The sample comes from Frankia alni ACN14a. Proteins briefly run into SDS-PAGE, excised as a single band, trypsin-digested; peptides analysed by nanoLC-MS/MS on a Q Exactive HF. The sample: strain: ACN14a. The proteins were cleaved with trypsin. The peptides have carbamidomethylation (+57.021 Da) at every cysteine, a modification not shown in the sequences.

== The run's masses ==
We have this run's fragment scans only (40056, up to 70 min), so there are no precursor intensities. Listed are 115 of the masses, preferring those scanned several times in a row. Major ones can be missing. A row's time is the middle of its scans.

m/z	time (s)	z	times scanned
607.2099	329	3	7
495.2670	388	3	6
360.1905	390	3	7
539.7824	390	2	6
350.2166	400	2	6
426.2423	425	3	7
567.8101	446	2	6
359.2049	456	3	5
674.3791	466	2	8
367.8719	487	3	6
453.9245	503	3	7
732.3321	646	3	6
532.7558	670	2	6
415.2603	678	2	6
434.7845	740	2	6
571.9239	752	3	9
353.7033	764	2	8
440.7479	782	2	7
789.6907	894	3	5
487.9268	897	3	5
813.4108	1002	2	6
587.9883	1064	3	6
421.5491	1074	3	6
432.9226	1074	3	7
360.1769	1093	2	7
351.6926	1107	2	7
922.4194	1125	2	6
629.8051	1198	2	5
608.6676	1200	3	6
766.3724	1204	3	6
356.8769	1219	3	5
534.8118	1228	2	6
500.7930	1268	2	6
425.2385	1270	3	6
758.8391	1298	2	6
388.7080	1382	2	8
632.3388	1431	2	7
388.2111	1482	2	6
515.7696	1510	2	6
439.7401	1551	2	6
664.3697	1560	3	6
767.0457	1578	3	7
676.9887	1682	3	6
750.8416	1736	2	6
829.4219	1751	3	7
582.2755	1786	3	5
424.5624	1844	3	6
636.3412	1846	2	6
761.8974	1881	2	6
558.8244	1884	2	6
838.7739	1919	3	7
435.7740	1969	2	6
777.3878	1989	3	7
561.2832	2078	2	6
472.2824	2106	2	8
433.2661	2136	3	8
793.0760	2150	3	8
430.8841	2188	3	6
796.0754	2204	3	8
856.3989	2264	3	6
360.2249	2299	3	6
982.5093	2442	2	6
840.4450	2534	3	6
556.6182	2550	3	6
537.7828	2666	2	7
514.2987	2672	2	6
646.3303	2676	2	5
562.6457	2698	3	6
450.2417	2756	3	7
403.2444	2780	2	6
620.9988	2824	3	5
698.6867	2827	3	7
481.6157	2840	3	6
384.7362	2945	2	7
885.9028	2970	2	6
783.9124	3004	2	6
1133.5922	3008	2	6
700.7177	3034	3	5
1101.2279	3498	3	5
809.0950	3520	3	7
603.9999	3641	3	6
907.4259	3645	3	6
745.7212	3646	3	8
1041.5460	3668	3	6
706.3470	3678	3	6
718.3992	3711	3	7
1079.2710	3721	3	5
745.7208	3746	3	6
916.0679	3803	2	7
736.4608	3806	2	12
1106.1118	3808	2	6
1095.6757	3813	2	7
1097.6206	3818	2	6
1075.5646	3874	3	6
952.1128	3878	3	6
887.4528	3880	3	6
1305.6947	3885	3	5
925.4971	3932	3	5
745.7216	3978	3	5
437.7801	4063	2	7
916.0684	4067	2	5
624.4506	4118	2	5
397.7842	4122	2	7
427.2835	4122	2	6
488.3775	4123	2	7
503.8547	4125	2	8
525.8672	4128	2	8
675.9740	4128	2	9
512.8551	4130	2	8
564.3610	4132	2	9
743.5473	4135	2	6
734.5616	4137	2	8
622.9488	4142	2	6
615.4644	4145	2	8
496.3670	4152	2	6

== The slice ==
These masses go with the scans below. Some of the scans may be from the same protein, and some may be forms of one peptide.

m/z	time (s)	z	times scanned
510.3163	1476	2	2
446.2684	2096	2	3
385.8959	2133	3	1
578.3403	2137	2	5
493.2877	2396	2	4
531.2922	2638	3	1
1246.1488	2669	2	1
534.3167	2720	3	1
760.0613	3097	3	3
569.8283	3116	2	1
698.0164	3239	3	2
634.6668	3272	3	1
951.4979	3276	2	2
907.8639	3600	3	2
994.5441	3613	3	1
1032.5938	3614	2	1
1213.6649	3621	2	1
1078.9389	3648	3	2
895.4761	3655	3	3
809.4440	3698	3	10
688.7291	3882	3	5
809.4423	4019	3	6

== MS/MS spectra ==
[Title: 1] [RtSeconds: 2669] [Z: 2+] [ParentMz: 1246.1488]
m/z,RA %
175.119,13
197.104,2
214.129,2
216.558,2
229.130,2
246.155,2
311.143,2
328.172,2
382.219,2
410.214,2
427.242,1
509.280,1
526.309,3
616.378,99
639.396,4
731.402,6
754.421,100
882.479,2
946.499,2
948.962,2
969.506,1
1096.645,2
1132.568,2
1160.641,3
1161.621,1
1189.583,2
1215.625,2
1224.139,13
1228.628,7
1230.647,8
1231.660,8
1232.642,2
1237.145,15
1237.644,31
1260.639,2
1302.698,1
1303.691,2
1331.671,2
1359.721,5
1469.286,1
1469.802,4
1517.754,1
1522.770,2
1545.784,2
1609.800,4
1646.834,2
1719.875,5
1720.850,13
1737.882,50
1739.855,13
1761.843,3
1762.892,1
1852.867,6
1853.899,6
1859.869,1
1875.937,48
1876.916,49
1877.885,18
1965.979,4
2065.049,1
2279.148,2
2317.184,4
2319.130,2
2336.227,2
Sequence: GRNVVIDQSYGAATITNDGVTIAR
Conf.: secure, 99%
From: Chaperonin GroEL 1 (groEL1, Q0RRL9)
Labelled peaks: 175.119 = y1, 197.104 = b2-NH3, 214.129 = b2, 229.130 = y2-NH3, 246.155 = y2, 311.143 = b3-NH3, 328.172 = b3, 410.214 = b4-NH3, 427.242 = b4, 509.280 = b5-NH3, 526.309 = b5, 616.378 = y6, 639.396 = b6, 731.402 = y7, 754.421 = b7, 882.479 = b8, 946.499 = y9, 969.506 = b9, 1132.568 = b10, 1160.641 = y11, 1189.583 = b11, 1231.660 = y12, 1232.642 = a12, 1237.145 = prec-H2O^2, 1237.644 = prec-NH3^2, 1260.639 = b12, 1302.698 = y13, 1303.691 = y13 isotope, 1331.671 = b13, 1359.721 = y14, 1522.770 = y15, 1545.784 = b15, 1609.800 = y16, 1646.834 = b16, 1719.875 = y17-H2O, 1720.850 = y17-NH3, 1737.882 = y17, 1852.867 = y18, 1875.937 = b18, 1965.979 = y19, 2065.049 = y20, 2317.184 = b23

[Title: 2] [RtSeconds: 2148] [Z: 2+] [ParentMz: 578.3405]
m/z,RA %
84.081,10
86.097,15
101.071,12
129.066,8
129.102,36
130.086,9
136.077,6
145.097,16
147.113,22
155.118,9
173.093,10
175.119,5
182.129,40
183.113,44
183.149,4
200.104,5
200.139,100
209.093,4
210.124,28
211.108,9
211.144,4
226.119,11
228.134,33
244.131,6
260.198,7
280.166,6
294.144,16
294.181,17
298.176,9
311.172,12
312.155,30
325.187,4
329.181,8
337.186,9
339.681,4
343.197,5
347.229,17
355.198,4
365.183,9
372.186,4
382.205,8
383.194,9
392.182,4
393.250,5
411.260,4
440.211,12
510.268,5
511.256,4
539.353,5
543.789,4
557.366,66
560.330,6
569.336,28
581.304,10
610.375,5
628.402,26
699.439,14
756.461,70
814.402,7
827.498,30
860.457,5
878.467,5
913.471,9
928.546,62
Sequence: QVTAGAAPLSLK
Conf.: secure, 99%
From: Chaperonin GroEL 1 (groEL1, Q0RRL9)
Labelled peaks: 84.081 = imm K-NH3, 86.097 = imm L/I, 101.071 = a1, 129.066 = AG internal, 129.102 = y1-H2O, 130.086 = y1-NH3, 145.097 = TA-CO internal, 147.113 = y1, 173.093 = TA internal, 183.149 = PL-CO internal, 200.104 = AGA internal, 200.139 = a2, 210.124 = b2-H2O, 211.108 = b2-NH3, 211.144 = PL internal, 228.134 = b2, 260.198 = y2, 280.166 = PLS-H2O internal, 298.176 = PLS internal, 311.172 = b3-H2O, 312.155 = b3-NH3, 329.181 = b3, 347.229 = y3, 382.205 = b4-H2O, 383.194 = b4-NH3, 411.260 = PLSL internal, 440.211 = b5-NH3, 510.268 = b6-H2O, 511.256 = b6-NH3, 539.353 = y5-H2O, 557.366 = y5, 569.336 = prec-H2O^2, 581.304 = b7-H2O, 628.402 = y6, 699.439 = y7, 756.461 = y8, 827.498 = y9, 878.467 = b10-H2O, 928.546 = y10

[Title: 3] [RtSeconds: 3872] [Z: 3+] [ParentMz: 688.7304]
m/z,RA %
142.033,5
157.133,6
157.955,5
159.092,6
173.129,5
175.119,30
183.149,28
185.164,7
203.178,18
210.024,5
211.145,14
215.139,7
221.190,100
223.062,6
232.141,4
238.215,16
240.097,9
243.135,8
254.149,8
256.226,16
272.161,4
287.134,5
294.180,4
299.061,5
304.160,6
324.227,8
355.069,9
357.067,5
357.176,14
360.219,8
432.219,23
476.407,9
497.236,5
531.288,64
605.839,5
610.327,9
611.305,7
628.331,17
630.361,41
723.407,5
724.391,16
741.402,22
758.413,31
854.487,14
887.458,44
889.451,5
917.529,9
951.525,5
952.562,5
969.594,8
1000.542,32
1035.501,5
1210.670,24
Sequence: ISALNEILPILEQVVQER
Conf.: secure, 99%
From: Chaperonin GroEL 1 (groEL1, Q0RRL9)
Labelled peaks: 173.129 = a2, 175.119 = y1, 183.149 = LP-CO internal, 211.145 = LP internal, 215.139 = EI-CO internal, 243.135 = EI internal, 254.149 = b3-H2O, 272.161 = b3, 287.134 = y2-NH3, 304.160 = y2, 324.227 = ILP internal, 357.176 = LNE internal, 432.219 = y3, 531.288 = y4, 605.839 = y10^2, 610.327 = b6-H2O, 611.305 = b6-NH3, 628.331 = b6, 630.361 = y5, 723.407 = b7-H2O, 724.391 = b7-NH3, 741.402 = b7, 758.413 = y6, 854.487 = b8, 887.458 = y7, 1000.542 = y8, 1210.670 = y10

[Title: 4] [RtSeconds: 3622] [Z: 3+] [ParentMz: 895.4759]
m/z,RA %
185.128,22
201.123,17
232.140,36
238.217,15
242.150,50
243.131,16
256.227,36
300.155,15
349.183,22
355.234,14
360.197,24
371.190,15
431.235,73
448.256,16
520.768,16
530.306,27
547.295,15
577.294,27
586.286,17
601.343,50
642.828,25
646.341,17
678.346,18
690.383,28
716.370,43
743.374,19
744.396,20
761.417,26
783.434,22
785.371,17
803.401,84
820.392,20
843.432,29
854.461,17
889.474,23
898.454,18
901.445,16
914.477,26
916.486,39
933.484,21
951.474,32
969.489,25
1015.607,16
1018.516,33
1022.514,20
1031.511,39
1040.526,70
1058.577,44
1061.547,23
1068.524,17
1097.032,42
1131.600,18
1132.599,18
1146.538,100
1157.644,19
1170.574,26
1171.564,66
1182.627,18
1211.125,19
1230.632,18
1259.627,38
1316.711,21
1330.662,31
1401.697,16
Sequence: QTIAQVAAISAQDTQVGELIAEAIDK isolated at M+1
Conf.: uncertain, 55%
From: Chaperonin GroEL 1 (groEL1, Q0RRL9), if the peptide is right
Labelled peaks: 646.341 = y6, 783.434 = b8, 889.474 = prec-NH3^3, 1058.577 = y10, 1157.644 = y11

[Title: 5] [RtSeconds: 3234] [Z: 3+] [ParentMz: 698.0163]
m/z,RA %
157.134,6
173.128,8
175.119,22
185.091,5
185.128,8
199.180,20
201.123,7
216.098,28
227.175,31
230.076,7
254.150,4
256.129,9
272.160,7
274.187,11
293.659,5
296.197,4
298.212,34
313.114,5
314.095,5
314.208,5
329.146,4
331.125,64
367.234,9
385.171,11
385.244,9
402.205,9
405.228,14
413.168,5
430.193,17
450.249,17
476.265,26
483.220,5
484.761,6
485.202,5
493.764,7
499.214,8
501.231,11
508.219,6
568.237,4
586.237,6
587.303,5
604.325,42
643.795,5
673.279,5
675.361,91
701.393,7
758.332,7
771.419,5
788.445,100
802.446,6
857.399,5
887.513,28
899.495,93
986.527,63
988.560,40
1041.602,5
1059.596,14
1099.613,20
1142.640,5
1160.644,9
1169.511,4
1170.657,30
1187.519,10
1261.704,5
Sequence: TNDVAGDGTTTATVLAQAMVR
Conf.: secure, 99%
From: Chaperonin GroEL 1 (groEL1, Q0RRL9)
Labelled peaks: 157.134 = LA-CO internal, 173.128 = TV-CO internal, 175.119 = y1, 185.128 = LA internal, 201.123 = TV internal, 216.098 = b2, 230.076 = ND internal, 254.150 = ATV-H2O internal, 272.160 = ATV internal, 274.187 = y2, 296.197 = TVL-H2O internal, 313.114 = b3-H2O, 314.095 = b3-NH3, 314.208 = TVL internal, 329.146 = NDV internal, 331.125 = b3, 385.244 = ATVL internal, 405.228 = y3, 413.168 = b4-NH3, 430.193 = b4, 476.265 = y4, 483.220 = b5-H2O, 501.231 = b5, 587.303 = y5-NH3, 604.325 = y5, 673.279 = b7, 675.361 = y6, 771.419 = y7-NH3, 788.445 = y7, 887.513 = y8, 988.560 = y9, 1059.596 = y10, 1142.640 = y11-H2O, 1160.644 = y11, 1187.519 = b13-H2O, 1261.704 = y12
Another precursor seems to contribute: LLALSPTGELNLR (2+, m/z 698.91): 227.175 = b2, 298.212 = b3, 701.393 = y6, 802.446 = y7, 899.495 = y8, 986.527 = y9, 1099.613 = y10

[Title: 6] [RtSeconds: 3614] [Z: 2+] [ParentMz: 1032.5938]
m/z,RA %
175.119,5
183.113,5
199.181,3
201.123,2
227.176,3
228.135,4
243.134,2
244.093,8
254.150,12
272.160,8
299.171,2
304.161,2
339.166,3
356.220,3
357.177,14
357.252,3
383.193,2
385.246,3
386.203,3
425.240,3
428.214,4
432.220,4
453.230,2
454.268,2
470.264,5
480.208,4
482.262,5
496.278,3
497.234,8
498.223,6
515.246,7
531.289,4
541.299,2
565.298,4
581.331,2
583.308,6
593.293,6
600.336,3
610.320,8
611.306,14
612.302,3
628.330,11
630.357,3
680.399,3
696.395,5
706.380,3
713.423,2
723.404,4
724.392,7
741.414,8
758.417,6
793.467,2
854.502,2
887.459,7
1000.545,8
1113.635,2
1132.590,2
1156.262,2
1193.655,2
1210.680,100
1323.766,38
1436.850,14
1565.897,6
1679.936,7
The same neutral mass as scan 3, at another charge, but 4 min earlier. Shared peaks include scan 3's y2, y3, y4, y5, y6, y7, y8 and y10.
Sequence: ISALNEILPILEQVVQER
Conf.: secure, 99%
From: Chaperonin GroEL 1 (groEL1, Q0RRL9)
Labelled peaks: 175.119 = y1, 183.113 = b2-H2O, 199.181 = IL-CO internal, 201.123 = b2, 227.176 = IL internal, 228.135 = LN internal, 243.134 = EI internal, 244.093 = NE internal, 254.150 = b3-H2O, 272.160 = b3, 299.171 = ALN internal, 304.161 = y2, 339.166 = LNE-H2O internal, 356.220 = EIL internal, 357.177 = LNE internal, 357.252 = a4, 385.246 = b4, 386.203 = SALN internal, 428.214 = ALNE internal, 432.220 = y3, 470.264 = LNEI internal, 482.262 = b5-NH3, 531.289 = y4, 581.331 = PILEQ internal, 600.336 = a6, 610.320 = b6-H2O, 611.306 = b6-NH3, 628.330 = b6, 630.357 = y5, 680.399 = PILEQV internal, 713.423 = a7, 723.404 = b7-H2O, 724.392 = b7-NH3, 741.414 = b7, 758.417 = y6, 854.502 = b8, 887.459 = y7, 1000.545 = y8, 1113.635 = y9, 1193.655 = y10-NH3, 1210.680 = y10, 1323.766 = y11, 1436.850 = y12, 1565.897 = y13, 1679.936 = y14

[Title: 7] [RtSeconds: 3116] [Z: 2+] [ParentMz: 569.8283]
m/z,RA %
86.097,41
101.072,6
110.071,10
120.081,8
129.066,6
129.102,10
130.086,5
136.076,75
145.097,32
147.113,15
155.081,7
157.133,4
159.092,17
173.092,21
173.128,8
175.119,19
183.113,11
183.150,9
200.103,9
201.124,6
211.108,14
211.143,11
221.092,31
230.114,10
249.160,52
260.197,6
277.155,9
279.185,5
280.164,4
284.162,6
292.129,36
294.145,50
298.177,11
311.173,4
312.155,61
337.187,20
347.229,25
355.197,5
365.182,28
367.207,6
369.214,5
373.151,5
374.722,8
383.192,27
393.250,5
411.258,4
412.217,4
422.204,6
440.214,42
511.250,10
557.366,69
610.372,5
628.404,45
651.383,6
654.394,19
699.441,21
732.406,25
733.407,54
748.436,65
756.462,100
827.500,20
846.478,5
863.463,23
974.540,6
Against scan 2, the neutral mass is about 17.02 Da lighter. The peaks in common include scan 2's y1, y2, y3, y5, y6, y7, y8 and y9. Moved by the same mass: that scan's b2 to 211.108, b3 to 312.155.
Sequence: (pyro)-QVTAGAAPLSLK
Conf.: secure, 99%
From: Chaperonin GroEL 1 (groEL1, Q0RRL9)
Labelled peaks: 86.097 = imm L/I, 101.072 = imm Q, 129.066 = AG internal, 129.102 = y1-H2O, 130.086 = y1-NH3, 145.097 = TA-CO internal, 147.113 = y1, 155.081 = TA-H2O internal, 173.092 = TA internal, 173.128 = VT-CO internal, 183.113 = a2, 183.150 = PL-CO internal, 200.103 = AGA internal, 201.124 = VT internal, 211.108 = b2, 211.143 = PL internal, 230.114 = TAG internal, 260.197 = y2, 280.164 = PLS-H2O internal, 284.162 = a3, 294.145 = b3-H2O, 298.177 = PLS internal, 312.155 = b3, 347.229 = y3, 355.197 = a4, 365.182 = b4-H2O, 369.214 = APLS internal, 383.192 = b4, 411.258 = PLSL internal, 412.217 = a5, 422.204 = b5-H2O, 440.214 = b5, 511.250 = b6, 557.366 = y5, 628.404 = y6, 699.441 = y7, 756.462 = y8, 827.500 = y9, 974.540 = b11-H2O

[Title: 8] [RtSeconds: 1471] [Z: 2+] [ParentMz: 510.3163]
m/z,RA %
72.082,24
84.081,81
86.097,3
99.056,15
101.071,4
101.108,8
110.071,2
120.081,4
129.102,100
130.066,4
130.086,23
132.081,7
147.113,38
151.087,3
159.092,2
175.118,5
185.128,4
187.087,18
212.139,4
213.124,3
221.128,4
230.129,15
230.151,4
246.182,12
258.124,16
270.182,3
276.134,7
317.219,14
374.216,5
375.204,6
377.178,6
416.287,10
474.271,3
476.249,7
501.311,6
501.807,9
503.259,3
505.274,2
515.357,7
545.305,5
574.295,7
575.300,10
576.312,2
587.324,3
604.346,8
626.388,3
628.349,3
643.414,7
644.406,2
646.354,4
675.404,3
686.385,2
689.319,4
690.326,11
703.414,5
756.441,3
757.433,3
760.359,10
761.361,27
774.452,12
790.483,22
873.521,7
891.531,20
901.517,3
Sequence: KTFQVVAVK
Conf.: secure, 99%
From: Chaperonin GroEL 1 (groEL1, Q0RRL9)
Labelled peaks: 72.082 = imm V, 84.081 = imm K-NH3, 101.071 = imm Q, 101.108 = a1, 120.081 = imm F, 129.102 = y1-H2O, 130.086 = y1-NH3, 147.113 = y1, 212.139 = b2-H2O, 213.124 = b2-NH3, 230.151 = b2, 246.182 = y2, 270.182 = VVA internal, 317.219 = y3, 375.204 = FQV internal, 416.287 = y4, 474.271 = FQVV internal, 476.249 = TFQV internal, 501.311 = prec-H2O^2, 501.807 = prec-NH3^2, 505.274 = b4, 515.357 = y5, 587.324 = b5-NH3, 604.346 = b5, 626.388 = y6-NH3, 643.414 = y6, 686.385 = b6-NH3, 703.414 = b6, 756.441 = b7-H2O, 774.452 = b7, 790.483 = y7, 873.521 = b8, 891.531 = y8
Another precursor seems to contribute: AWADAEAAGR (2+, m/z 509.24): 175.118 = y1, 258.124 = b2, 374.216 = y4, 503.259 = y5, 574.295 = y6, 689.319 = y7, 760.359 = y8

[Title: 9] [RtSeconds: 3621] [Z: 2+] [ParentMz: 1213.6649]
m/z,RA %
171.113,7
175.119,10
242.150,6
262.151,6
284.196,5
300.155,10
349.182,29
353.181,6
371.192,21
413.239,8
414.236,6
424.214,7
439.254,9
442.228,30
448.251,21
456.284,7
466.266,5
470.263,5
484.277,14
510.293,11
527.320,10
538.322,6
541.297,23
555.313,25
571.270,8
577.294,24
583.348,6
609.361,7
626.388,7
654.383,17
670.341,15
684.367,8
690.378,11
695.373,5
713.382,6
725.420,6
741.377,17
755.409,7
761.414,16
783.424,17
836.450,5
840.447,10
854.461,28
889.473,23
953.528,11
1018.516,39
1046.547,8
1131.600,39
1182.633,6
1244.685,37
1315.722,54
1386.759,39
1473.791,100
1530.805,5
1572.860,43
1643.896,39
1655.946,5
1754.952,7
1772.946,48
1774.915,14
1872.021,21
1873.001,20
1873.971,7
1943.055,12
Sequence: LGIEAAVEAVSAALLEQAIEVSSR
Conf.: secure, 99%
From: Chaperonin GroEL 1 (groEL1, Q0RRL9)
Labelled peaks: 171.113 = b2, 175.119 = y1, 242.150 = AAV internal, 262.151 = y2, 284.196 = b3, 300.155 = GIE internal, 349.182 = y3, 353.181 = LEQ-H2O internal, 371.192 = LEQ internal, 413.239 = b4, 442.228 = LEQA internal, 448.251 = y4, 456.284 = a5, 466.266 = b5-H2O, 484.277 = b5, 527.320 = a6, 555.313 = b6, 577.294 = y5, 626.388 = a7, 654.383 = b7, 690.378 = y6, 761.414 = y7, 783.424 = b8, 836.450 = b9-H2O, 854.461 = b9, 889.473 = y8, 953.528 = b10, 1018.516 = y9, 1131.600 = y10, 1182.633 = b13, 1244.685 = y11, 1315.722 = y12, 1386.759 = y13, 1473.791 = y14, 1572.860 = y15, 1643.896 = y16, 1772.946 = y17, 1872.021 = y18, 1943.055 = y19

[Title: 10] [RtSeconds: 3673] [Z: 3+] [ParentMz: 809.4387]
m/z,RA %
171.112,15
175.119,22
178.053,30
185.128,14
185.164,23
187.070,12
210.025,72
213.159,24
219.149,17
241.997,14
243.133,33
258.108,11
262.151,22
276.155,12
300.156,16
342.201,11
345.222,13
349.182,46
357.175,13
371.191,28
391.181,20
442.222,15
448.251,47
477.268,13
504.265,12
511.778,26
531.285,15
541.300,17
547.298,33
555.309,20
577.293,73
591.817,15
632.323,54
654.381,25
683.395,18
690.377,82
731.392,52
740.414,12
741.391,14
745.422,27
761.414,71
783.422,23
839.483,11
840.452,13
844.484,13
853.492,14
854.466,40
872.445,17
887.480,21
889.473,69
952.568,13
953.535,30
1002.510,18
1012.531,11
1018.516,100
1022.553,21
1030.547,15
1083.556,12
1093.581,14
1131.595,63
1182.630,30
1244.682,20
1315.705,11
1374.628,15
The same neutral mass as scan 9, in a different charge state. The peaks in common include that scan's y4, y5, y6, y7, y8, y9, y10 and y11.
Sequence: LGIEAAVEAVSAALLEQAIEVSSR
Conf.: probable, 90%
From: Chaperonin GroEL 1 (groEL1, Q0RRL9)
Labelled peaks: 171.112 = b2, 175.119 = y1, 185.128 = AL internal, 243.133 = IE internal, 258.108 = EQ internal, 262.151 = y2, 300.156 = GIE internal, 342.201 = IEV internal, 349.182 = y3, 371.191 = LEQ internal, 448.251 = y4, 555.309 = b6, 577.293 = y5, 654.381 = b7, 690.377 = y6, 761.414 = y7, 783.422 = b8, 854.466 = b9, 872.445 = y8-NH3, 889.473 = y8, 953.535 = b10, 1018.516 = y9, 1022.553 = b11-H2O, 1093.581 = b12-H2O, 1131.595 = y10, 1182.630 = b13, 1244.682 = y11

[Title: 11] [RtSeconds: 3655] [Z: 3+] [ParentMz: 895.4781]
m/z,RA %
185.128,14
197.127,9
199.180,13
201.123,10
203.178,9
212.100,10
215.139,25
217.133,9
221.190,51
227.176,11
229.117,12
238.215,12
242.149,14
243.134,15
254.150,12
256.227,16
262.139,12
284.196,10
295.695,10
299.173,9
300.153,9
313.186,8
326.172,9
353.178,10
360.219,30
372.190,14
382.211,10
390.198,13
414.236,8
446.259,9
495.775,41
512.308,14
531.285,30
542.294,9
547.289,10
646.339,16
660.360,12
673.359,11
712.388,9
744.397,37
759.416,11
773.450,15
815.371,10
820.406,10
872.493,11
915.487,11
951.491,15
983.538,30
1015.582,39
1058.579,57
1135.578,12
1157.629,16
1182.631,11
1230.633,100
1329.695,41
Sequence: QTIAQVAAISAQDTQVGELIAEAIDK isolated at M+1
Conf.: probable, 90%
From: Chaperonin GroEL 1 (groEL1, Q0RRL9)
Labelled peaks: 212.100 = b2-H2O, 242.149 = VAA internal, 262.139 = y2, 300.153 = GEL internal, 313.186 = IAQ internal, 326.172 = b3-NH3, 414.236 = b4, 446.259 = y4, 542.294 = b5, 646.339 = y6, 712.388 = b7, 759.416 = y7, 872.493 = y8, 983.538 = b10, 1058.579 = y10, 1135.578 = y22^2, 1157.629 = y11, 1182.631 = b12

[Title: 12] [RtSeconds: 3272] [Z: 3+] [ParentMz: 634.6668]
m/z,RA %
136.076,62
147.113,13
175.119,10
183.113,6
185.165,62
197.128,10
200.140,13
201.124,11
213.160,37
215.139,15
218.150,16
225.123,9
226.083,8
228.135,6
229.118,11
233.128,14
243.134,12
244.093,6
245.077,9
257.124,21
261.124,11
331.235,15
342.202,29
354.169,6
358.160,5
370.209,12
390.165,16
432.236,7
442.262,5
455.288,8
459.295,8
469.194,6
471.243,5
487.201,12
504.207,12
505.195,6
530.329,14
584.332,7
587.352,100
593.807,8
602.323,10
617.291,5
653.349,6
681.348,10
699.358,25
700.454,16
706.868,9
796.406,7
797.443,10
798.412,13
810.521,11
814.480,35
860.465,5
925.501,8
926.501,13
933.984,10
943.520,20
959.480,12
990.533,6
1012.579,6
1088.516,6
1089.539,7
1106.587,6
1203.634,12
Sequence: LVELEDPYENLGAQLAK
Conf.: secure, 99%
From: Chaperonin GroEL 1 (groEL1, Q0RRL9)
Labelled peaks: 136.076 = imm Y, 147.113 = y1, 185.165 = a2, 200.140 = y2-H2O, 201.124 = y2-NH3, 213.160 = b2, 215.139 = EL-CO internal, 218.150 = y2, 225.123 = EL-H2O internal, 226.083 = EN-H2O internal, 228.135 = NL internal, 229.118 = VE internal, 233.128 = PY-CO internal, 243.134 = EL internal, 244.093 = EN internal, 245.077 = ED internal, 257.124 = GAQ internal, 261.124 = PY internal, 331.235 = y3, 342.202 = b3, 358.160 = LED internal, 370.209 = LGAQ internal, 390.165 = PYE internal, 442.262 = y4-NH3, 455.288 = b4, 459.295 = y4, 471.243 = VELE internal, 487.201 = ELED internal, 504.207 = PYEN internal, 505.195 = EDPY internal, 530.329 = y5, 584.332 = b5, 587.352 = y6, 593.807 = y11-NH3^2, 602.323 = y11^2, 617.291 = PYENL internal, 681.348 = b6-H2O, 699.358 = b6, 796.406 = b7, 814.480 = y8, 926.501 = y9-NH3, 943.520 = y9, 959.480 = b8, 1088.516 = b9, 1106.587 = y10, 1203.634 = y11

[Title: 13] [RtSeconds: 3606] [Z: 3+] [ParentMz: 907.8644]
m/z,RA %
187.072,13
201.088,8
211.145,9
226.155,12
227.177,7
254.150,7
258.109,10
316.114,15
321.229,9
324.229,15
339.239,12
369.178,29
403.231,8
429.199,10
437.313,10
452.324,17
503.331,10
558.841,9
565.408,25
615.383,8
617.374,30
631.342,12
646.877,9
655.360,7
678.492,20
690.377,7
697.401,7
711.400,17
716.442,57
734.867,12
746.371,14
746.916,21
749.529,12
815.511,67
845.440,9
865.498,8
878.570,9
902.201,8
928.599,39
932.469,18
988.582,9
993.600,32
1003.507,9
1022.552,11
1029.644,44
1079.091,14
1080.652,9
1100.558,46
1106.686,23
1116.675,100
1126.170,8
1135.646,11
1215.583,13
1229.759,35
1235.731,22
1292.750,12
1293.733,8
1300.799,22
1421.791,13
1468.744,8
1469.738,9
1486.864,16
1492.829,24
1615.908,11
Sequence: KPLLIIAEDIEGEALSTLVVNSIRK
Conf.: secure, 99%
From: Chaperonin GroEL 1 (groEL1, Q0RRL9)
Labelled peaks: 187.072 = EG internal, 201.088 = AE internal, 211.145 = PL internal, 226.155 = b2, 227.177 = LL internal, 258.109 = GEA internal, 316.114 = AED internal, 321.229 = b3-H2O, 324.229 = PLL internal, 339.239 = b3, 429.199 = IAED internal, 437.313 = PLLI internal, 452.324 = b4, 503.331 = y4, 558.841 = y10^2, 565.408 = b5, 615.383 = y11^2, 617.374 = y5, 646.877 = b12^2, 678.492 = b6, 711.400 = b13^2, 716.442 = y6, 746.916 = b14^2, 749.529 = b7, 815.511 = y7, 878.570 = b8, 928.599 = y8, 993.600 = b9, 1022.552 = y19^2, 1029.644 = y9, 1079.091 = y20^2, 1106.686 = b10, 1116.675 = y10, 1135.646 = y21^2, 1229.759 = y11, 1235.731 = b11, 1292.750 = b12, 1300.799 = y12, 1421.791 = b13, 1486.864 = y14, 1492.829 = b14, 1615.908 = y15
Another precursor seems to contribute: DGEEFVAEFDLPGVDPASVDLDVER (3+, m/z 907.42): 403.231 = y3, 631.342 = y5, 746.371 = y6, 845.440 = y7, 932.469 = y8, 1003.507 = y9, 1100.558 = y10, 1215.583 = y11

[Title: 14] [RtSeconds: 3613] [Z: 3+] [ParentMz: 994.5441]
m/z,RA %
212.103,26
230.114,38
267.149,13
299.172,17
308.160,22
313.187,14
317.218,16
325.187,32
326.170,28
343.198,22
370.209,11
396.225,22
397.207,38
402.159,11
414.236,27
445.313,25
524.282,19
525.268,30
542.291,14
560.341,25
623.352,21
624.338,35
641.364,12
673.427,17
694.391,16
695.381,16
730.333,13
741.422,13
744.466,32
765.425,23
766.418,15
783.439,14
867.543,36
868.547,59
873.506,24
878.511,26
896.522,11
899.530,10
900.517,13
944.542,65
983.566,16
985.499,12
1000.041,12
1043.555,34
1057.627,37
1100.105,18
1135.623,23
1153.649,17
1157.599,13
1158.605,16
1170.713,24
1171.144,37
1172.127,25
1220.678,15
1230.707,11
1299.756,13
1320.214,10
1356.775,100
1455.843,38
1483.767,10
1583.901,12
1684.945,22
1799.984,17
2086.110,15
Sequence: QTIAQVAAISAQDTQVGELIAEAIDKIGK
Conf.: secure, 99%
From: Chaperonin GroEL 1 (groEL1, Q0RRL9)
Labelled peaks: 212.103 = b2-H2O, 230.114 = b2, 299.172 = AQV internal, 313.187 = IAQ internal, 317.218 = y3, 325.187 = b3-H2O, 326.170 = b3-NH3, 343.198 = b3, 370.209 = AQVA internal, 396.225 = b4-H2O, 397.207 = b4-NH3, 414.236 = b4, 445.313 = y4, 524.282 = b5-H2O, 525.268 = b5-NH3, 542.291 = b5, 560.341 = y5, 623.352 = b6-H2O, 624.338 = b6-NH3, 641.364 = b6, 673.427 = y6, 694.391 = b7-H2O, 695.381 = b7-NH3, 744.466 = y7, 765.425 = b8-H2O, 766.418 = b8-NH3, 783.439 = b8, 873.506 = y8, 878.511 = b9-H2O, 896.522 = b9, 944.542 = y9, 983.566 = b10, 1000.041 = y19^2, 1043.555 = y20^2, 1057.627 = y10, 1100.105 = y21^2, 1135.623 = y22^2, 1170.713 = y11, 1171.144 = y23^2, 1220.678 = y24^2, 1299.756 = y12, 1320.214 = y26^2, 1356.775 = y13, 1455.843 = y14, 1583.901 = y15, 1684.945 = y16, 1799.984 = y17, 2086.110 = y20

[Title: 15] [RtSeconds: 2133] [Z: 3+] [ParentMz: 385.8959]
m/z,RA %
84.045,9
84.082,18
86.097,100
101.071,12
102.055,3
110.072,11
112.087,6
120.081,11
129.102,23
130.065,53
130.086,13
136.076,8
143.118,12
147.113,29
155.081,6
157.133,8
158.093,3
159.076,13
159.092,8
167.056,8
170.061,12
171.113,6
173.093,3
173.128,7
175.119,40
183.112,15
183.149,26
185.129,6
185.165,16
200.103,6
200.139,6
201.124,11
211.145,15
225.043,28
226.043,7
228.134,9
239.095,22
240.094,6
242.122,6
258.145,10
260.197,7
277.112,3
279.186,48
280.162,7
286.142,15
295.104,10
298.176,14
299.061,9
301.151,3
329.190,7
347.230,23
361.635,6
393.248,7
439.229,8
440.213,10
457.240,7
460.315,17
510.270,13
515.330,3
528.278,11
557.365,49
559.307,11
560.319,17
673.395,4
Same neutral mass as scan 2, in a different charge state and at about the same time. The peaks in common include scan 2's b2, y1, y2, y3 and y5.
Sequence: QVTAGAAPLSLK
Conf.: secure, 99%
From: Chaperonin GroEL 1 (groEL1, Q0RRL9)
Labelled peaks: 84.045 = imm Q-NH3, 84.082 = imm K-NH3, 86.097 = imm L/I, 101.071 = a1, 129.102 = y1-H2O, 130.086 = y1-NH3, 147.113 = y1, 200.103 = AGA internal, 200.139 = a2, 228.134 = b2, 260.197 = y2, 279.186 = y5^2, 298.176 = PLS internal, 301.151 = TAGA internal, 347.230 = y3, 439.229 = b5-H2O, 440.213 = b5-NH3, 457.240 = b5, 460.315 = y4, 510.270 = b6-H2O, 528.278 = b6, 557.365 = y5

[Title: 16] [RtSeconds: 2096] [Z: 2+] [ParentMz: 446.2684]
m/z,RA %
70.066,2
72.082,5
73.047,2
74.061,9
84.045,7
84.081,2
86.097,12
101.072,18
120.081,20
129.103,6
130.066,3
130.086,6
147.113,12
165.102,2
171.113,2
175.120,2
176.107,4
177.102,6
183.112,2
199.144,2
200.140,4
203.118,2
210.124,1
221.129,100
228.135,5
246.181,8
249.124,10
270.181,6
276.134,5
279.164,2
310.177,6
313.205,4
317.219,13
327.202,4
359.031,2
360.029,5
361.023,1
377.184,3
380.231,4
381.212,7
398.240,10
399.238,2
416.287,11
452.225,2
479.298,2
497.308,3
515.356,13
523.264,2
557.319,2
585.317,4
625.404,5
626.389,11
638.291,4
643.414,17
Compared with scan 8, the neutral mass is about 128.10 Da lighter. Shared peaks include scan 8's y1, y2, y3, y4, y5 and y6. Shifted by that mass: that scan's b4 to 377.184 (b3 here).
Sequence: TFQVVAVK
Conf.: secure, 99%
From: Chaperonin GroEL 1 (groEL1, Q0RRL9)
Labelled peaks: 72.082 = imm V, 74.061 = a1, 84.045 = imm Q-NH3, 84.081 = imm K-NH3, 101.072 = imm Q, 120.081 = imm F, 129.103 = y1-H2O, 130.086 = y1-NH3, 147.113 = y1, 171.113 = VA internal, 199.144 = VV internal, 200.140 = QV-CO internal, 221.129 = a2, 228.135 = QV internal, 246.181 = y2, 249.124 = b2, 270.181 = VVA internal, 276.134 = FQ internal, 317.219 = y3, 327.202 = QVV internal, 377.184 = b3, 398.240 = QVVA internal, 416.287 = y4, 515.356 = y5, 626.389 = y6-NH3, 643.414 = y6

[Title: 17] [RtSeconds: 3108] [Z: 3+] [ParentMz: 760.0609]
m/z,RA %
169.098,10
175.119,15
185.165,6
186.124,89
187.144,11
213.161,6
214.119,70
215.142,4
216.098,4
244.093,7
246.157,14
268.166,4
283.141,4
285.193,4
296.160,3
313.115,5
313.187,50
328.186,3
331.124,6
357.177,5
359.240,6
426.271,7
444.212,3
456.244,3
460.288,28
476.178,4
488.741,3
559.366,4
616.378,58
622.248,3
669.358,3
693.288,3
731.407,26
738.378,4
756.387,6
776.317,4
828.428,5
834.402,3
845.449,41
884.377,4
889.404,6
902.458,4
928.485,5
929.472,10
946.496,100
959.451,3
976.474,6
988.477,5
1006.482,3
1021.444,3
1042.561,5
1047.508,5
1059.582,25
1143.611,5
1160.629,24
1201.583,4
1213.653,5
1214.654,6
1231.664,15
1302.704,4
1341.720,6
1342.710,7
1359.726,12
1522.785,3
Compared with scan 1, this peptide measures about 213.12 Da lighter. The peaks in common include that scan's y6, y7, y9, y11, y12, y13, y14 and y15. Moved by the same mass: scan 1's b4 to 214.119 (b2 here), b5 to 313.187 (b3 here), b6 to 426.271 (b4 here), b8 to 669.358 (b6 here), b9 to 756.387 (b7 here).
Sequence: NVVIDQSYGAATITNDGVTIAR
Conf.: secure, 99%
From: Chaperonin GroEL 1 (groEL1, Q0RRL9)
Labelled peaks: 175.119 = y1, 185.165 = VI-CO internal, 186.124 = a2, 213.161 = VI internal, 214.119 = b2, 216.098 = QS internal, 244.093 = DQ internal, 246.157 = y2, 285.193 = a3, 296.160 = b3-NH3, 313.115 = DQS-H2O internal, 313.187 = b3, 328.186 = VID internal, 331.124 = DQS internal, 357.177 = IDQ internal, 359.240 = y3, 426.271 = b4, 444.212 = IDQS internal, 456.244 = VIDQ internal, 460.288 = y4, 616.378 = y6, 669.358 = b6, 731.407 = y7, 738.378 = b7-H2O, 756.387 = b7, 828.428 = y8-NH3, 845.449 = y8, 928.485 = y9-H2O, 929.472 = y9-NH3, 946.496 = y9, 959.451 = b9-NH3, 976.474 = b9, 1042.561 = y10-NH3, 1047.508 = b10, 1059.582 = y10, 1143.611 = y11-NH3, 1160.629 = y11, 1201.583 = b12-H2O, 1213.653 = y12-H2O, 1214.654 = y12-H2O isotope, 1231.664 = y12, 1302.704 = y13, 1341.720 = y14-H2O, 1342.710 = y14-NH3, 1359.726 = y14, 1522.785 = y15

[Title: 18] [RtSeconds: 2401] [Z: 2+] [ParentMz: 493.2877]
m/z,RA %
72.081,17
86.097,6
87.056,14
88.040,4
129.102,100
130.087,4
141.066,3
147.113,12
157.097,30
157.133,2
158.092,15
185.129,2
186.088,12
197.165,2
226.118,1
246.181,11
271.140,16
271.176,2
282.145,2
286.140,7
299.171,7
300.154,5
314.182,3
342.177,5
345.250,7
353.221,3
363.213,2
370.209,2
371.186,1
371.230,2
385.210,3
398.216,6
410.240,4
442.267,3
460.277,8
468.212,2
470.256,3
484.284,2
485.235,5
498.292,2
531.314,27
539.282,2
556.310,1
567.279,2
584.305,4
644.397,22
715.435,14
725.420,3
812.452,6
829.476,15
Sequence: GVNALADVVK
Conf.: secure, 99%
From: Chaperonin GroEL 1 (groEL1, Q0RRL9)
Labelled peaks: 72.081 = imm V, 86.097 = imm L/I, 87.056 = imm N, 88.040 = imm D, 129.102 = a2, 130.087 = y1-NH3, 147.113 = y1, 157.097 = b2, 157.133 = AL-CO internal, 158.092 = NA-CO internal, 185.129 = AL internal, 186.088 = NA internal, 246.181 = y2, 271.140 = b3, 286.140 = ADV internal, 299.171 = NAL internal, 300.154 = LAD internal, 314.182 = a4, 342.177 = b4, 345.250 = y3, 370.209 = NALA internal, 385.210 = ADVV internal, 442.267 = y4-H2O, 460.277 = y4, 484.284 = prec-H2O^2, 531.314 = y5, 644.397 = y6, 715.435 = y7, 812.452 = y8-NH3, 829.476 = y8

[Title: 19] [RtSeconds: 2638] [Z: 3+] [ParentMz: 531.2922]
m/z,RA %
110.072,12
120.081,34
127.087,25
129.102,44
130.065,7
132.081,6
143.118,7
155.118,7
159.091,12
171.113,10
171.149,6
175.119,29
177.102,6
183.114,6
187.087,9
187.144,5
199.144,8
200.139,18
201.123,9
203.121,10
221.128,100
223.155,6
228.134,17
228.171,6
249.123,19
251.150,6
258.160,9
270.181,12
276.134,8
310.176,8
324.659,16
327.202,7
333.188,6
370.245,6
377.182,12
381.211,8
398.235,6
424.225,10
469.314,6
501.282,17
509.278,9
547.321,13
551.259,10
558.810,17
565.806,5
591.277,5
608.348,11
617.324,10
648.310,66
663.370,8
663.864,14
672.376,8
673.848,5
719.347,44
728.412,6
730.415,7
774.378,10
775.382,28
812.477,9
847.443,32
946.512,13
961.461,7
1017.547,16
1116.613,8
Relative to scan 16, this peptide measures about 700.33 Da heavier. Shared peaks include that scan's b2 and b3. Moved by the same mass: scan 16's y1 to 847.443 (y8 here), y2 to 946.512 (y9 here), y3 to 1017.547 (y10 here), y4 to 1116.613 (y11 here).
Sequence: TFQVVAVKAPGFGDR
Conf.: secure, 99%
From: Chaperonin GroEL 1 (groEL1, Q0RRL9)
Labelled peaks: 120.081 = imm F, 143.118 = VA-CO internal, 171.113 = VA internal, 171.149 = VV-CO internal, 175.119 = y1, 199.144 = VV internal, 200.139 = KA internal, 221.128 = a2, 228.134 = QV internal, 228.171 = VK internal, 249.123 = b2, 270.181 = VVA internal, 276.134 = y5^2, 324.659 = y6^2, 327.202 = QVV internal, 370.245 = AVKA internal, 377.182 = b3, 424.225 = y8^2, 509.278 = y10^2, 551.259 = y5, 558.810 = y11^2, 608.348 = y12^2, 648.310 = y6, 663.370 = y13-H2O^2, 663.864 = y13-NH3^2, 672.376 = y13^2, 719.347 = y7, 847.443 = y8, 946.512 = y9, 1017.547 = y10, 1116.613 = y11

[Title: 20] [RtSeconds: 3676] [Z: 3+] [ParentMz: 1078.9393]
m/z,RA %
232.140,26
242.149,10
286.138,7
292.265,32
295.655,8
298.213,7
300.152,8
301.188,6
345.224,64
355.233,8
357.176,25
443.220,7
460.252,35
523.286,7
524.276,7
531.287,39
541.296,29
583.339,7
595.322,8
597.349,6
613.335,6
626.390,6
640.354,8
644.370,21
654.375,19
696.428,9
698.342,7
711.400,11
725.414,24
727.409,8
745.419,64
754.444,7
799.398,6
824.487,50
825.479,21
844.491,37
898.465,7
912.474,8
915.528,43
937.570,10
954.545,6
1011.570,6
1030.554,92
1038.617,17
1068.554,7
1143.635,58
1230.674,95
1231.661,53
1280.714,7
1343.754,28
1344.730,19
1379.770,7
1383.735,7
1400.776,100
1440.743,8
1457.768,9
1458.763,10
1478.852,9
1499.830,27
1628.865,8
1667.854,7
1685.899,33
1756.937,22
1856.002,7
Sequence: ALLQDIAVLTGGQVVAGEVGLSLDAVTLADLGR
Conf.: secure, 99%
From: Chaperonin GroEL 1 (groEL1, Q0RRL9)
Labelled peaks: 232.140 = y2, 242.149 = LQ internal, 286.138 = GEV internal, 298.213 = b3, 300.152 = DIA internal, 345.224 = y3, 355.233 = LLQ internal, 357.176 = LQD internal, 443.220 = y4-NH3, 460.252 = y4, 523.286 = b5-H2O, 524.276 = b5-NH3, 531.287 = y5, 541.296 = b5, 626.390 = a6, 644.370 = y6, 654.375 = b6, 725.414 = b7, 727.409 = y7-H2O, 745.419 = y7, 824.487 = b8, 844.491 = y8, 915.528 = y9, 937.570 = b9, 1030.554 = y10, 1038.617 = b10, 1143.635 = y11, 1230.674 = y12, 1280.714 = b13, 1343.754 = y13, 1379.770 = b14, 1383.735 = y14-NH3, 1400.776 = y14, 1478.852 = b15, 1499.830 = y15, 1628.865 = y16, 1685.899 = y17, 1756.937 = y18, 1856.002 = y19

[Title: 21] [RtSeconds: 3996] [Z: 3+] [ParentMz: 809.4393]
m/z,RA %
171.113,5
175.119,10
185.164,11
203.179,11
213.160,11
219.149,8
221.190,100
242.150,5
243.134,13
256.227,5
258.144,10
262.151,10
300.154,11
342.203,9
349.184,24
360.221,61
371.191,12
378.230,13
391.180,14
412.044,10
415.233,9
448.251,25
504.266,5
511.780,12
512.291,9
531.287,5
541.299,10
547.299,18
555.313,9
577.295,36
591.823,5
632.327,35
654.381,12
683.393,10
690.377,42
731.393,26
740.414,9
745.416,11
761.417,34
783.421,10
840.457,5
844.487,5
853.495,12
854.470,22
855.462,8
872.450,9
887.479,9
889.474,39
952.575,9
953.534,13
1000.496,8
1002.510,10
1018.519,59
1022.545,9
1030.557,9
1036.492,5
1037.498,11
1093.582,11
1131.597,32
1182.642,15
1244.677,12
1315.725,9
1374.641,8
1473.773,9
Same precursor as scan 10, but 5 min later. The peaks in common include that scan's y4, y5, y6, y7, y8, y9, y10 and y11.
Sequence: LGIEAAVEAVSAALLEQAIEVSSR
Conf.: secure, 99%
From: Chaperonin GroEL 1 (groEL1, Q0RRL9)
Labelled peaks: 171.113 = b2, 175.119 = y1, 242.150 = AAV internal, 243.134 = IE internal, 258.144 = AVS internal, 262.151 = y2, 300.154 = GIE internal, 342.203 = IEV internal, 349.184 = y3, 371.191 = LEQ internal, 448.251 = y4, 555.313 = b6, 577.295 = y5, 654.381 = b7, 690.377 = y6, 761.417 = y7, 783.421 = b8, 854.470 = b9, 872.450 = y8-NH3, 889.474 = y8, 953.534 = b10, 1000.496 = y9-H2O, 1018.519 = y9, 1022.545 = b11-H2O, 1093.582 = b12-H2O, 1131.597 = y10, 1182.642 = b13, 1244.677 = y11, 1315.725 = y12, 1473.773 = y14

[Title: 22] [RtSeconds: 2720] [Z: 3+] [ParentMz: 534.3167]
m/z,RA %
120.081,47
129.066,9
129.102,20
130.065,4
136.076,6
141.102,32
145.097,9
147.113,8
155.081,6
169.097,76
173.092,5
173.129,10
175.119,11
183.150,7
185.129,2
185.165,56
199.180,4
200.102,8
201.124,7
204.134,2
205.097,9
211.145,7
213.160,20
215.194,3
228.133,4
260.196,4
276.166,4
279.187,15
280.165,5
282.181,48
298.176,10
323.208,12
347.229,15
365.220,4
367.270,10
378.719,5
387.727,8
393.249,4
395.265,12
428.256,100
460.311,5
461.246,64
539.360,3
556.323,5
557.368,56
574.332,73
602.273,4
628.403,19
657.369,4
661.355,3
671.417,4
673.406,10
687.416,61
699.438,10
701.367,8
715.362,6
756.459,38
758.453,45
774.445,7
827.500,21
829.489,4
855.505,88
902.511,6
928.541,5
Compared with scan 2, the neutral mass is about 445.26 Da heavier. Recurring here: scan 2's y2, y3, y5, y6, y7, y8, y9 and y10. Moved by the same mass: that scan's b2 to 673.406 (b6 here), b3 to 774.445 (b7 here).
Sequence: FGLKQVTAGAAPLSLK
Conf.: secure, 99%
From: Chaperonin GroEL 1 (groEL1, Q0RRL9)
Labelled peaks: 120.081 = imm F, 129.102 = y1-H2O, 147.113 = y1, 200.102 = AGA internal, 205.097 = b2, 260.196 = y2, 279.187 = y5^2, 280.165 = PLS-H2O internal, 282.181 = APL internal, 298.176 = PLS internal, 347.229 = y3, 378.719 = b7-H2O^2, 387.727 = b7^2, 460.311 = y4, 539.360 = y5-H2O, 556.323 = b5-H2O, 557.368 = y5, 574.332 = b5, 628.403 = y6, 673.406 = b6, 699.438 = y7, 756.459 = y8, 774.445 = b7, 827.500 = y9, 902.511 = b9, 928.541 = y10
Another precursor seems to contribute: VLPALLGQTR (2+, m/z 534.33): 175.119 = y1, 213.160 = b2, 276.166 = y2, 461.246 = y4, 687.416 = y6, 758.453 = y7, 855.505 = y8

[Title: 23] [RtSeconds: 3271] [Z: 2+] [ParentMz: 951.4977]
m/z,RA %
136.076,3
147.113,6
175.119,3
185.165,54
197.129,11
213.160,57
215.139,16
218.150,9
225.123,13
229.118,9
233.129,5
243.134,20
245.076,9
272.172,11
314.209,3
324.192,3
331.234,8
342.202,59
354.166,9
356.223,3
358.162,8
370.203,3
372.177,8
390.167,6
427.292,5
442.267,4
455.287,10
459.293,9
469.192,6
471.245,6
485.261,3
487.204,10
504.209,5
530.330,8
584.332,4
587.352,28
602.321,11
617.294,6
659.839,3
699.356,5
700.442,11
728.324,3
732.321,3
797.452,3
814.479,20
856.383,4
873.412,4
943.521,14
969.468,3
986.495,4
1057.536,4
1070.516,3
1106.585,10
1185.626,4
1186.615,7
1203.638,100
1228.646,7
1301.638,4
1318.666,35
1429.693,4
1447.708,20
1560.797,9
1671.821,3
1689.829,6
The same neutral mass as scan 12, at another charge and at about the same time. Shared peaks include scan 12's y4, y5, y6, y8, y9, y10, y11 and y11^2.
Sequence: LVELEDPYENLGAQLAK
Conf.: secure, 99%
From: Chaperonin GroEL 1 (groEL1, Q0RRL9)
Labelled peaks: 136.076 = imm Y, 147.113 = y1, 185.165 = a2, 213.160 = b2, 215.139 = EL-CO internal, 218.150 = y2, 225.123 = EL-H2O internal, 229.118 = VE internal, 243.134 = EL internal, 245.076 = ED internal, 314.209 = a3, 324.192 = b3-H2O, 331.234 = y3, 342.202 = b3, 354.166 = ELE-H2O internal, 358.162 = LED internal, 372.177 = ELE internal, 390.167 = PYE internal, 427.292 = a4, 442.267 = y4-NH3, 455.287 = b4, 459.293 = y4, 471.245 = VELE internal, 487.204 = ELED internal, 504.209 = PYEN internal, 530.330 = y5, 584.332 = b5, 587.352 = y6, 602.321 = y11^2, 617.294 = PYENL internal, 659.839 = y12^2, 699.356 = b6, 700.442 = y7, 797.452 = y8-NH3, 814.479 = y8, 943.521 = y9, 1106.585 = y10, 1185.626 = y11-H2O, 1186.615 = y11-NH3, 1203.638 = y11, 1301.638 = y12-NH3, 1318.666 = y12, 1429.693 = y13-H2O, 1447.708 = y13, 1560.797 = y14, 1671.821 = y15-H2O, 1689.829 = y15

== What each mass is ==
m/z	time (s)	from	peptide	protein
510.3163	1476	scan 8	KTFQVVAVK	groEL1
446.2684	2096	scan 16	TFQVVAVK	groEL1
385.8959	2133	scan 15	QVTAGAAPLSLK	groEL1
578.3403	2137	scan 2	QVTAGAAPLSLK	groEL1
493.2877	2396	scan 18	GVNALADVVK	groEL1
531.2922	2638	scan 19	TFQVVAVKAPGFGDR	groEL1
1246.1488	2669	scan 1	GRNVVIDQSYGAATITNDGVTIAR	groEL1
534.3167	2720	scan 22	FGLKQVTAGAAPLSLK	groEL1
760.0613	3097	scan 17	NVVIDQSYGAATITNDGVTIAR	groEL1
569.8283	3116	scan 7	(pyro)-QVTAGAAPLSLK	groEL1
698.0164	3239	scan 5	TNDVAGDGTTTATVLAQAMVR	groEL1
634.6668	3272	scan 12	LVELEDPYENLGAQLAK	groEL1
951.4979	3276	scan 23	LVELEDPYENLGAQLAK	groEL1
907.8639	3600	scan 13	KPLLIIAEDIEGEALSTLVVNSIRK	groEL1
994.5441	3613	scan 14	QTIAQVAAISAQDTQVGELIAEAIDKIGK	groEL1
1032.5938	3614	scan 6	ISALNEILPILEQVVQER	groEL1
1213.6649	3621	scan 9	LGIEAAVEAVSAALLEQAIEVSSR	groEL1
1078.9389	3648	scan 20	ALLQDIAVLTGGQVVAGEVGLSLDAVTLADLGR	groEL1
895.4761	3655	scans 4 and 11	QTIAQVAAISAQDTQVGELIAEAIDK isolated at M+1	groEL1
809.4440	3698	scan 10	LGIEAAVEAVSAALLEQAIEVSSR	groEL1
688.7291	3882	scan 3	ISALNEILPILEQVVQER	groEL1
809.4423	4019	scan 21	LGIEAAVEAVSAALLEQAIEVSSR	groEL1

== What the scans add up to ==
- Scans 1, 2, 3, 5, 6, 7, 8, 9, 10, 11, 12, 13, 14, 15, 16, 17, 18, 19, 20, 21, 22 and 23: 16 peptides of Chaperonin GroEL 1 (groEL1, Q0RRL9). These scans cover residues 18-27, 34-74, 80-169, 225-282 and 285-317 of its 550 residues. Scan 4 may belong here too.